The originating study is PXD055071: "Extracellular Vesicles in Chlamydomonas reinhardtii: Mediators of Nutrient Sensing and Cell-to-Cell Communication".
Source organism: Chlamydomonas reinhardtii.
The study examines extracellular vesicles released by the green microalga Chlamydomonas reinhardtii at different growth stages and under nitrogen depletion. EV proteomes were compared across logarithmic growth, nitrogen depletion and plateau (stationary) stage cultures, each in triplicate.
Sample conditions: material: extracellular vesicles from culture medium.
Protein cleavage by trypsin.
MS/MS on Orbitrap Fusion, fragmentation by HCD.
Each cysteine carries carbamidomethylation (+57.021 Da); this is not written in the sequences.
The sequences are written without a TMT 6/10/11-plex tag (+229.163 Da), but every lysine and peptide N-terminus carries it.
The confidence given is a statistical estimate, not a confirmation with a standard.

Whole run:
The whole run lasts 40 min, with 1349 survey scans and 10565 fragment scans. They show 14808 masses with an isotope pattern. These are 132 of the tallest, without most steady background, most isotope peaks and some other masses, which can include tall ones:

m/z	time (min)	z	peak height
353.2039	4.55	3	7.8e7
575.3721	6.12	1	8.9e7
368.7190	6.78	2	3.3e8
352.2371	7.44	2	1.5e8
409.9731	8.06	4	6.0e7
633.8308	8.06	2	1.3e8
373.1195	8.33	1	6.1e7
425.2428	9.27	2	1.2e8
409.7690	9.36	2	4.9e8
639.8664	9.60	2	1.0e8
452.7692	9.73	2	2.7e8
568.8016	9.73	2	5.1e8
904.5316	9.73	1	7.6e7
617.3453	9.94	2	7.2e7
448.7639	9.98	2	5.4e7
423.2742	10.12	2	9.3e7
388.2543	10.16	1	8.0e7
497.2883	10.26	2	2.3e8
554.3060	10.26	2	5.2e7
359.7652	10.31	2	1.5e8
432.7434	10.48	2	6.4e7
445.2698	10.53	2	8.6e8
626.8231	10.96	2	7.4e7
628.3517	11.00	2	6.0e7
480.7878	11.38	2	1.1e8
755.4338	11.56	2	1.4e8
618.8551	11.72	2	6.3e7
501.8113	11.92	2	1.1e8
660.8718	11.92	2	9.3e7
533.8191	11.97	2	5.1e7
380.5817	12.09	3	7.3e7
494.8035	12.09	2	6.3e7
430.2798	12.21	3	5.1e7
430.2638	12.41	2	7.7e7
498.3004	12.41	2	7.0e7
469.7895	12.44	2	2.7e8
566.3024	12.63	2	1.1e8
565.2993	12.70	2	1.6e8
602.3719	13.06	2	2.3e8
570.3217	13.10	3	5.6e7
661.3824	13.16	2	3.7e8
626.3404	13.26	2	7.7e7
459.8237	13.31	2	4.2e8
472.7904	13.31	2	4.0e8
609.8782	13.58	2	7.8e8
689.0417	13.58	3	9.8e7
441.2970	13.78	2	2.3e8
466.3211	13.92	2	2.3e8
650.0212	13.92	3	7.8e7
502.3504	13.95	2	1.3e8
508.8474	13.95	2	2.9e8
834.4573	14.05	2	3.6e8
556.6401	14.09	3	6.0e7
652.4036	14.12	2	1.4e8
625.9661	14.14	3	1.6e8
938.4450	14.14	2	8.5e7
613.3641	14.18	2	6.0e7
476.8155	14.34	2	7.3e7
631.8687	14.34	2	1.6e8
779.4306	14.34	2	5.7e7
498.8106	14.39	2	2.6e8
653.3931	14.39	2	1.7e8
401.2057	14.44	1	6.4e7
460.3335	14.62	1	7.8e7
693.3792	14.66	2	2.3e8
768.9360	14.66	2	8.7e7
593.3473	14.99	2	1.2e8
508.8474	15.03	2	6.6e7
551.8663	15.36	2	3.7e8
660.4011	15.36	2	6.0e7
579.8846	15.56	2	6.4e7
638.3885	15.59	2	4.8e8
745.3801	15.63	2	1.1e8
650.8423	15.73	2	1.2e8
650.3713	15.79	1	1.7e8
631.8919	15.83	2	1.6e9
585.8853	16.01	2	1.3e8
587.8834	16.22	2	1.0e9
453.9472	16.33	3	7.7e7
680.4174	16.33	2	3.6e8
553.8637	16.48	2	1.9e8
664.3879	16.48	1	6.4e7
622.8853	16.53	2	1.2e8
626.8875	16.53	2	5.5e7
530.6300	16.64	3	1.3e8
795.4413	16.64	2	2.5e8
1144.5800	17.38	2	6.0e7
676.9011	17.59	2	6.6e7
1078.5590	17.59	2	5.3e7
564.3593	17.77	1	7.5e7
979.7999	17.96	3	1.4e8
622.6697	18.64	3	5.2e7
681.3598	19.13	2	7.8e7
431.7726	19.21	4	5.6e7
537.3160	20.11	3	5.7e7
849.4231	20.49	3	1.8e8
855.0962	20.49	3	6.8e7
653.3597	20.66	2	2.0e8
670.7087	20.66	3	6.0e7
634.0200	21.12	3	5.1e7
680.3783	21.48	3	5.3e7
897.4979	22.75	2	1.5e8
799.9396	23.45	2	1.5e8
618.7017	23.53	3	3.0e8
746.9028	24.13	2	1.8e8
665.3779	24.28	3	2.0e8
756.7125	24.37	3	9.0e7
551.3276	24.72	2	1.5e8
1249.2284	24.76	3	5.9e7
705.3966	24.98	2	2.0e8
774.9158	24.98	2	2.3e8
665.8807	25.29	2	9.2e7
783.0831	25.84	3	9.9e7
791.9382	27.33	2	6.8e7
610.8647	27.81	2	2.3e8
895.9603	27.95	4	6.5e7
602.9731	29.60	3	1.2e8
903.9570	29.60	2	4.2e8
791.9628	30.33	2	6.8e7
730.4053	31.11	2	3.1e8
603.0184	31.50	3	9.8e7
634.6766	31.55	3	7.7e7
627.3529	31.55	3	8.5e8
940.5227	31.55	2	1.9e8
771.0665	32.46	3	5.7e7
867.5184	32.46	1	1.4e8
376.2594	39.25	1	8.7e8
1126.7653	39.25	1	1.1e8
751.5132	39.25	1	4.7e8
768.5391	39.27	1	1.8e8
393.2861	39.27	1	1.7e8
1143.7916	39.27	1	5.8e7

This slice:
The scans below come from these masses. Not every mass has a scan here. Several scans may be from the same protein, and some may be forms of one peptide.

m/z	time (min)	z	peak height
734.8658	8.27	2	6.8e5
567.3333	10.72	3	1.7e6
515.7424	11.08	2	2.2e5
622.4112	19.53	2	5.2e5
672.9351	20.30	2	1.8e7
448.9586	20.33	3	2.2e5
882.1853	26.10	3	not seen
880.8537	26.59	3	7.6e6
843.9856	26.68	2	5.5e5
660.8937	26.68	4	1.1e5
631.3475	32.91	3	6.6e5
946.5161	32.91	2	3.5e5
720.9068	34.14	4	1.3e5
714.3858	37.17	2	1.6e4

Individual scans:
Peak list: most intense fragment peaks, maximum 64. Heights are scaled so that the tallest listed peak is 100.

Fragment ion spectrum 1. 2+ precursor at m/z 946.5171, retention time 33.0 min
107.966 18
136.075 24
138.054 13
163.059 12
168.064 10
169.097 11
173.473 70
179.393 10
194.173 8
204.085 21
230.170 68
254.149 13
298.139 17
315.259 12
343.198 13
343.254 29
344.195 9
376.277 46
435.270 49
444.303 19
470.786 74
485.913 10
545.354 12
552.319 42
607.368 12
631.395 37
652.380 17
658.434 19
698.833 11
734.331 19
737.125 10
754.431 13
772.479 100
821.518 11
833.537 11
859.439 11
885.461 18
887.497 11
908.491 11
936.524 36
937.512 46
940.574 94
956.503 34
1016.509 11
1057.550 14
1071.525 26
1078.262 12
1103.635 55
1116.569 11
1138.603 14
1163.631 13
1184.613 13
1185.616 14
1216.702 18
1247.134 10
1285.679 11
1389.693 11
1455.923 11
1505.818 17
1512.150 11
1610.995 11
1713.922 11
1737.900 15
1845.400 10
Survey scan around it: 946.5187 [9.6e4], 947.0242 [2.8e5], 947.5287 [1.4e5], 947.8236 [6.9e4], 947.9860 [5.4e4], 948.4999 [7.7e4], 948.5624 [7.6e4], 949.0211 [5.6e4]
Interpreted peaks:
376.277,y1
754.431,y5
885.461,y6
956.503,y7
1071.525,y8
1184.613,y9
1285.679,y10
343.254,b1
444.303,b2
607.368,b3
936.524,b6
1138.603,b8
315.259,a1
937.512,parent-H2O++
136.075,imm Y
230.170,intact tag
1185.616,y9 isotope
Proposed peptide: LTYTLDAMSGSFK, probability 99%
Source protein: Oxygen-evolving enhancer protein 1, chloroplastic (PSBO, P12853)

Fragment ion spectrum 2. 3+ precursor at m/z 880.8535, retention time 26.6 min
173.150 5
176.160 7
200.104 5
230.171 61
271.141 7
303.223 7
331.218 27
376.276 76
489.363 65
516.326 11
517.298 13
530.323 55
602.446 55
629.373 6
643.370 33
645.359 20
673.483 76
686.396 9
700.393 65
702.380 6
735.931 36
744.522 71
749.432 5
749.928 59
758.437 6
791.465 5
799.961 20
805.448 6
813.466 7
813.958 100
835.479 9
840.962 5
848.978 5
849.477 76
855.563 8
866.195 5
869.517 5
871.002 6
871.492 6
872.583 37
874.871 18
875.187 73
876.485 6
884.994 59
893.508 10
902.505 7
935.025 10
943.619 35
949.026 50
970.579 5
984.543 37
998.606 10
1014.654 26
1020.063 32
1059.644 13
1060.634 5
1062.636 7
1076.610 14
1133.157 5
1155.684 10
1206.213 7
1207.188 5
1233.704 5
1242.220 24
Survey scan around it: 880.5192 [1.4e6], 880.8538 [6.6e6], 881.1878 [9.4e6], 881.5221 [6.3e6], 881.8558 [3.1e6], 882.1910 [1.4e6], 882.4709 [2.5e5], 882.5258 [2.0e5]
Interpreted peaks:
376.276,y1
489.363,y2
602.446,y3
673.483,y4
744.522,y5
872.583,y6
943.619,y7
1014.654,y8
791.465,y13++
998.606,y15++
1062.636,y16++
1155.684,y17++
331.218,b1
517.298,b2
645.359,b3
702.380,b4
1059.644,b5
530.323,b5++
643.370,b7++
700.393,b8++
749.928,b9++
813.958,b10++
849.477,b11++
884.994,b12++
949.026,b13++
984.543,b14++
1020.063,b15++
1076.610,b16++
1133.157,b17++
805.448,b10-NH3++
840.962,b11-NH3++
876.485,b12-NH3++
303.223,a1
875.187,parent-NH3+++
200.104,QA internal
271.141,QAA internal
230.171,intact tag
Proposed peptide: TWQGKPENVQAAQAALLK, probability 99%
Source protein: Fructose-bisphosphate aldolase 1, chloroplastic (ALDCHL, Q42690)

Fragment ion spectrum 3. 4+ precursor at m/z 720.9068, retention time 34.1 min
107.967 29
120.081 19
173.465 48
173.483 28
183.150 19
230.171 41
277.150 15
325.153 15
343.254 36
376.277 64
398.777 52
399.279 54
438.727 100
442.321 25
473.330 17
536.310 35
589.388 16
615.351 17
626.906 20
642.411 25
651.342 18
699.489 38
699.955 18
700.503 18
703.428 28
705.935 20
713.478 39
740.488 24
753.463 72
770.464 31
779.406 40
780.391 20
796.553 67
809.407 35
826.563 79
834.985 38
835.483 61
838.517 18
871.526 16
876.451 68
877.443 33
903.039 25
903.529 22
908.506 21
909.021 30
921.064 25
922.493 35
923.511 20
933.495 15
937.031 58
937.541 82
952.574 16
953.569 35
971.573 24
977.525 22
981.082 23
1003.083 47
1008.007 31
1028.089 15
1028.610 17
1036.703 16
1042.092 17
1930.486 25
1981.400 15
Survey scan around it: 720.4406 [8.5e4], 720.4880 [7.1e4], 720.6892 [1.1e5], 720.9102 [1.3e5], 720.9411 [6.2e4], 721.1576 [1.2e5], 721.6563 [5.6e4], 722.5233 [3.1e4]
Interpreted peaks:
376.277,y1
536.310,y2
651.342,y3
779.406,y5
876.451,y6
438.727,y6++
923.511,y13++
809.407,b5
922.493,b6
753.463,b9++
903.039,b12++
952.574,b13++
1003.083,b14++
1028.089,y15-NH3++
120.081,imm F
230.171,intact tag
Proposed peptide: VM[Oxidation]FEGILLKPAMVTPGADCK, probability 99%
Source protein: Fructose-bisphosphate aldolase 1, chloroplastic (ALDCHL, Q42690)

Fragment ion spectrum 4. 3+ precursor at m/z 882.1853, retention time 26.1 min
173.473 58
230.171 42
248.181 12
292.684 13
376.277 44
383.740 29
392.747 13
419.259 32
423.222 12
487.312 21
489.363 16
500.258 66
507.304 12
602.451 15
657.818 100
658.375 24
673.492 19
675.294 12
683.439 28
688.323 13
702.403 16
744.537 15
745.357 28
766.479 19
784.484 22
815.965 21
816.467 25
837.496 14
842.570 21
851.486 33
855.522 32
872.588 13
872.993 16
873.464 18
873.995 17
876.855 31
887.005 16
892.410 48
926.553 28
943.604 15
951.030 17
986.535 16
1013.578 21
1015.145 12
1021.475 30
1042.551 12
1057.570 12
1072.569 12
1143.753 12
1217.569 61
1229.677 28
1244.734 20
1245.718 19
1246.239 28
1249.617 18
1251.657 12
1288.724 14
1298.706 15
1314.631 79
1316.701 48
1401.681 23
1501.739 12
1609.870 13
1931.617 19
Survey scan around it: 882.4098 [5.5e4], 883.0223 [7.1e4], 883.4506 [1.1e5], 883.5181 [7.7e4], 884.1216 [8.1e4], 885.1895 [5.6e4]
Interpreted peaks:
376.277,y1
489.363,y2
602.451,y3
673.492,y4
744.537,y5
872.588,y6
943.604,y7
702.403,b8++
815.965,b10++
851.486,b11++
887.005,b12++
951.030,b13++
986.535,b14++
230.171,intact tag
816.467,b10++ isotope
Proposed peptide: TW[Trp->Kynurenin]QGKPENVQAAQAALLK, probability 35%; or something else, probability 65%
Source protein: Fructose-bisphosphate aldolase 1, chloroplastic (ALDCHL, Q42690), if the peptide is right

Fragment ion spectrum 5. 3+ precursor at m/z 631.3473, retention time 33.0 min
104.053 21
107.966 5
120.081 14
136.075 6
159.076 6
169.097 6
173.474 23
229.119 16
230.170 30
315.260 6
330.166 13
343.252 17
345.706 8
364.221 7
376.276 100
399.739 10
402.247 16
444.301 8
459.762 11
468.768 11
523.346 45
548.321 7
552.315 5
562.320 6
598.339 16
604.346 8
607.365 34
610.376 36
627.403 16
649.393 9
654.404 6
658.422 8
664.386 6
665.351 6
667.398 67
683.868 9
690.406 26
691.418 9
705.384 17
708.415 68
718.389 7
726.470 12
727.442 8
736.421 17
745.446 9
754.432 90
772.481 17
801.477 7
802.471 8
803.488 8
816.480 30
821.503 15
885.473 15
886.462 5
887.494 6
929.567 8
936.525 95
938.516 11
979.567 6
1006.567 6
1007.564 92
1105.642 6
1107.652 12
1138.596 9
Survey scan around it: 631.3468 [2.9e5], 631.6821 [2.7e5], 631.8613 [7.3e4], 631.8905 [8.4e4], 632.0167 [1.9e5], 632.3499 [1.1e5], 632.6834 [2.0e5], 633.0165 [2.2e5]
Same neutral mass as scan 1, in a different charge state and at about the same time. Recurring here: that scan's b1, b2, b3, b6, b8, y1, y5 and y6.
Interpreted peaks:
376.276,y1
523.346,y2
610.376,y3
667.398,y4
754.432,y5
885.473,y6
343.252,b1
444.301,b2
607.365,b3
708.415,b4
821.503,b5
936.525,b6
1007.564,b7
1138.596,b8
649.393,y4-H2O
736.421,y5-H2O
690.406,b4-H2O
803.488,b5-H2O
315.260,a1
979.567,a7
229.119,LD internal
330.166,TLD internal
104.053,imm M
120.081,imm F
136.075,imm Y
230.170,intact tag
Proposed peptide: LTYTLDAMSGSFK, probability 99%
Source protein: Oxygen-evolving enhancer protein 1, chloroplastic (PSBO, P12853)

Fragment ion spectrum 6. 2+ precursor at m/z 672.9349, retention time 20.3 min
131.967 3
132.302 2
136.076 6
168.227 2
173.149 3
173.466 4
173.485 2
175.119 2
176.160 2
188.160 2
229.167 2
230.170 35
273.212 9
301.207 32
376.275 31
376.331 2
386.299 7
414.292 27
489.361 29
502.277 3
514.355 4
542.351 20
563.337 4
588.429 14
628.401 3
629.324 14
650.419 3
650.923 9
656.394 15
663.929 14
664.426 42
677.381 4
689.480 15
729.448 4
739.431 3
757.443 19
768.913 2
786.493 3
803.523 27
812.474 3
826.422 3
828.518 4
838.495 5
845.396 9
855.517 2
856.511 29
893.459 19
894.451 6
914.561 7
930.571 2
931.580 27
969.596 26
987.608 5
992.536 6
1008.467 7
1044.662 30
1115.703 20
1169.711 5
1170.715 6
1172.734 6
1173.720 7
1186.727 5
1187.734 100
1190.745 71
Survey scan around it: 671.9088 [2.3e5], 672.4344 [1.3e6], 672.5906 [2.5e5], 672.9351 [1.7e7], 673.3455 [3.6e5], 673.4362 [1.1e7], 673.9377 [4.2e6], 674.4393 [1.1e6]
Interpreted peaks:
376.275,y1
489.361,y2
588.429,y3
689.480,y4
803.523,y5
931.580,y6
1044.662,y7
301.207,b1
414.292,b2
542.351,b3
656.394,b4
757.443,b5
856.511,b6
969.596,b7
786.493,y5-NH3
914.561,y6-NH3
739.431,b5-H2O
838.495,b6-H2O
273.212,a1
386.299,a2
514.355,a3
628.401,a4
729.448,a5
828.518,a6
663.929,parent-H2O++
664.426,parent-NH3++
230.170,intact tag
Proposed peptide: ALQNTVLK, probability 99%
Source protein: Fructose-bisphosphate aldolase 1, chloroplastic (ALDCHL, Q42690)

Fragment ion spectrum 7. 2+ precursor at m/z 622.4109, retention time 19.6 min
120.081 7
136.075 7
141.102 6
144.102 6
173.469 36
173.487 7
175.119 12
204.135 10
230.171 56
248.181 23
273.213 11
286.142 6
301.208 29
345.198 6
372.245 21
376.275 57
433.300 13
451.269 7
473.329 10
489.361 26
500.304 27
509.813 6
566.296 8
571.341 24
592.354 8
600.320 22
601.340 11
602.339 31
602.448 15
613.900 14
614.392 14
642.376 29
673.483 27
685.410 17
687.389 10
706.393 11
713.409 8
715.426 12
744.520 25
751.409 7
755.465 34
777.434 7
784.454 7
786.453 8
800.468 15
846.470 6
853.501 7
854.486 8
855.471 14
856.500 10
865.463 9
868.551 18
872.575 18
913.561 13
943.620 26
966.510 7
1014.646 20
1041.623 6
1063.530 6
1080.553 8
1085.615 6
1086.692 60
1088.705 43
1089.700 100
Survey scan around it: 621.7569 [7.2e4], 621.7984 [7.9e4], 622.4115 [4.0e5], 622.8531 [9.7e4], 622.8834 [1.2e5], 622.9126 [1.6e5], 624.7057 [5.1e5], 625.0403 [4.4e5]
Relative to scan 2, this peptide measures about 1396.73 Da lighter. Recurring here: scan 2's y1, y2, y3, y4, y5, y6 and y7.
Interpreted peaks:
376.275,y1
489.361,y2
602.448,y3
673.483,y4
744.520,y5
872.575,y6
943.620,y7
301.208,b1
372.245,b2
500.304,b3
571.341,b4
642.376,b5
755.465,b6
868.551,b7
273.213,a1
613.900,parent-NH3++
230.171,intact tag
Proposed peptide: AAQAALLK, probability 99%
Source protein: Fructose-bisphosphate aldolase 1, chloroplastic (ALDCHL, Q42690)

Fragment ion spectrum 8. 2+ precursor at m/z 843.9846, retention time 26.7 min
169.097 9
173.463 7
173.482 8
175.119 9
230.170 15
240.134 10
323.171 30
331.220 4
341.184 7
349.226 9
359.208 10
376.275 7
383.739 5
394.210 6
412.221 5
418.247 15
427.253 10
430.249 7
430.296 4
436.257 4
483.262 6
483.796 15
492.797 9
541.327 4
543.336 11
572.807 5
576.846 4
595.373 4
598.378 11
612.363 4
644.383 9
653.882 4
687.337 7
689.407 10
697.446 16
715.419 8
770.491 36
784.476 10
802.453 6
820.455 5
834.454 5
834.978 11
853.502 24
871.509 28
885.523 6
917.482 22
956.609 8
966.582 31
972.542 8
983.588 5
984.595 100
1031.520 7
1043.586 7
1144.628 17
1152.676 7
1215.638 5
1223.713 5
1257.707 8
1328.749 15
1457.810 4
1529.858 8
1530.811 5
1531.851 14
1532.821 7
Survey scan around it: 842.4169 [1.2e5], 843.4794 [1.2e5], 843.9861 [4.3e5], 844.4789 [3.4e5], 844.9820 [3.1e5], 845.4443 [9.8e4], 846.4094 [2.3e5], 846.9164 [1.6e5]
Interpreted peaks:
175.119,y1
770.491,y7
885.523,y8
972.542,y9
1043.586,y10
1144.628,y11
1257.707,y12
359.208,b1
430.249,b2
543.336,b3
644.383,b4
715.419,b5
802.453,b6
917.482,b7
1031.520,b8
1215.638,b10
1328.749,b11
331.220,a1
834.978,parent-H2O++
230.170,intact tag
Proposed peptide: EALTASN[Deamidated]NLALALR, probability 99%
Source protein: Uncharacterized protein (CHLRE_12g495250v5, A0A2K3D212)

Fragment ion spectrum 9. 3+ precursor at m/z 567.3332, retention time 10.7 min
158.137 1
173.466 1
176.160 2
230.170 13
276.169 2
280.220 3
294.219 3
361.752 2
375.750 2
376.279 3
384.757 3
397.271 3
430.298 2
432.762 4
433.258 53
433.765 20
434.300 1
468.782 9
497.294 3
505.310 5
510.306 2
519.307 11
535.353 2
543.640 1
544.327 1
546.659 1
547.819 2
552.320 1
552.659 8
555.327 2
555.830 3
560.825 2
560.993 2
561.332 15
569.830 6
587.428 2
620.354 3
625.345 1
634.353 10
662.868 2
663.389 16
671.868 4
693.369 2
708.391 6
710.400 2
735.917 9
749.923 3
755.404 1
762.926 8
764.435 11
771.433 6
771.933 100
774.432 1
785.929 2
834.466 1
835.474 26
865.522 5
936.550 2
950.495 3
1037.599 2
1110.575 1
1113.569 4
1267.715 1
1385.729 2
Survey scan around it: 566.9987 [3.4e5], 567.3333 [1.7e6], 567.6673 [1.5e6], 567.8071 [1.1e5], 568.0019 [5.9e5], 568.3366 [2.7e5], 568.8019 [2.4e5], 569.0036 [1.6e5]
Interpreted peaks:
376.279,y1
663.389,y4
764.435,y5
835.474,y6
950.495,y7
1113.569,y8
587.428,b1
294.219,b1++
375.750,b2++
865.522,b3
433.258,b3++
936.550,b4
468.782,b4++
1037.599,b5
519.307,b5++
569.830,b6++
1267.715,b7
634.353,b7++
662.868,b8++
544.327,y3-H2O
510.306,b5-H2O++
560.825,b6-H2O++
625.345,b7-H2O++
561.332,parent-H2O+++
230.170,intact tag
Proposed peptide: KYDATTEGK, probability 99%
Source protein: Fructose-bisphosphate aldolase 1, chloroplastic (ALDCHL, Q42690)

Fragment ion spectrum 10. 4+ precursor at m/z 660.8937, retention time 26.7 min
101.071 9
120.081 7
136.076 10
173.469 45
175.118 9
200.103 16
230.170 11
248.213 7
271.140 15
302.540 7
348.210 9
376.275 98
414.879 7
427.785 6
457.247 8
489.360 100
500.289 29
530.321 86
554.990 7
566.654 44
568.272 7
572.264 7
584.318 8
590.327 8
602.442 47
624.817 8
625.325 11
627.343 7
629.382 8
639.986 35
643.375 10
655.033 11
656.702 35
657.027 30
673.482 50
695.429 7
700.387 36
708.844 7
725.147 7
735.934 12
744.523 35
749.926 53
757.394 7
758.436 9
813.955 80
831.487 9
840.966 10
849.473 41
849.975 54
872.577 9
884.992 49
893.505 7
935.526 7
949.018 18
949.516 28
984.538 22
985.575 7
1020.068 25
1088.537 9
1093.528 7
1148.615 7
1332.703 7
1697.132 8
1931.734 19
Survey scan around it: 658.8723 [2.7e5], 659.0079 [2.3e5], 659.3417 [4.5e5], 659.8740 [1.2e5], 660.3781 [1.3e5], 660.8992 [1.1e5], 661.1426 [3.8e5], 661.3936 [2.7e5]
Same neutral mass as scan 2, at another charge and at about the same time. The peaks in common include scan 2's b14++, b15++, y1, y2, y3, y4, y5 and y6.
Interpreted peaks:
376.275,y1
489.360,y2
602.442,y3
673.482,y4
744.523,y5
872.577,y6
530.321,b5++
643.375,b7++
700.387,b8++
749.926,b9++
813.955,b10++
849.473,b11++
884.992,b12++
949.018,b13++
984.538,b14++
1020.068,b15++
627.343,b3-H2O
840.966,b11-NH3++
200.103,QA internal
271.140,QAA internal
568.272,PENVQ internal
101.071,imm Q
230.170,intact tag
849.975,b11++ isotope
949.516,b13++ isotope
Proposed peptide: TWQGKPENVQAAQAALLK, probability 99%
Source protein: Fructose-bisphosphate aldolase 1, chloroplastic (ALDCHL, Q42690)

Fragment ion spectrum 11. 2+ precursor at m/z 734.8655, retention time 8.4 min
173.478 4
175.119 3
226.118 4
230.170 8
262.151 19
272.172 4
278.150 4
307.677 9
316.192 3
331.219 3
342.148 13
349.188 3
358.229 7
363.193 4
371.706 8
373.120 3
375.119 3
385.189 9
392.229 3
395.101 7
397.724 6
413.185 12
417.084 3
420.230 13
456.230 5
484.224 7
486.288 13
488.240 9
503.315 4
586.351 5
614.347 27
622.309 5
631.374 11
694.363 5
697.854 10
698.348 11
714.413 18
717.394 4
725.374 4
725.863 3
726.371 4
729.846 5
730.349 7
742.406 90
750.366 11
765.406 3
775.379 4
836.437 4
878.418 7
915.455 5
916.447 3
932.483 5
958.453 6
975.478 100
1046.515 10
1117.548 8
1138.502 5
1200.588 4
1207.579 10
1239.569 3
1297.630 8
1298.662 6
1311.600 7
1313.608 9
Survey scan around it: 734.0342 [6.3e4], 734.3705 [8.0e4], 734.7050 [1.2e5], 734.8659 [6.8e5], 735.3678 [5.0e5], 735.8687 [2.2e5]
Interpreted peaks:
175.119,y1
262.151,y2
775.379,y8
1138.502,y11
331.219,b1
694.363,b4
765.406,b5
836.437,b6
1207.579,b10
725.863,parent-H2O++
230.170,intact tag
726.371,parent-H2O++ isotope
Proposed peptide: TAYEAAQGADSR, probability 70%; or something else, probability 30%
Source protein: Uncharacterized protein (CHLRE_12g495250v5, A0A2K3D212), if the peptide is right

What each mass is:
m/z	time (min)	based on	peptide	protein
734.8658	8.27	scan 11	TAYEAAQGADSR (uncertain)	Uncharacterized protein (A0A2K3D212), if the peptide is right
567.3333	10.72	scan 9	KYDATTEGK	ALDCHL
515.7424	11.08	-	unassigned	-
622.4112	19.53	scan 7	AAQAALLK	ALDCHL
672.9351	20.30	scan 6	ALQNTVLK	ALDCHL
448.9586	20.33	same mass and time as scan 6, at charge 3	ALQNTVLK	ALDCHL
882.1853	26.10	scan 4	TW[Trp->Kynurenin]QGKPENVQAAQAALLK (only a guess)	ALDCHL, if the peptide is right
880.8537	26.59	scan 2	TWQGKPENVQAAQAALLK	ALDCHL
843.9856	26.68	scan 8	EALTASN[Deamidated]NLALALR	Uncharacterized protein (A0A2K3D212)
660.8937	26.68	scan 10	TWQGKPENVQAAQAALLK	ALDCHL
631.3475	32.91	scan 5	LTYTLDAMSGSFK	PSBO
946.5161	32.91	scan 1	LTYTLDAMSGSFK	PSBO
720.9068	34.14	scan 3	VM[Oxidation]FEGILLKPAMVTPGADCK	ALDCHL
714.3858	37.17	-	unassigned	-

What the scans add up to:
- Scans 2, 3, 6, 7, 9 and 10: 5 peptides of Fructose-bisphosphate aldolase 1, chloroplastic (ALDCHL, Q42690). These scans cover residues 238-257, 319-344 and 356-364 of its 377 residues. Scan 4 may belong here too.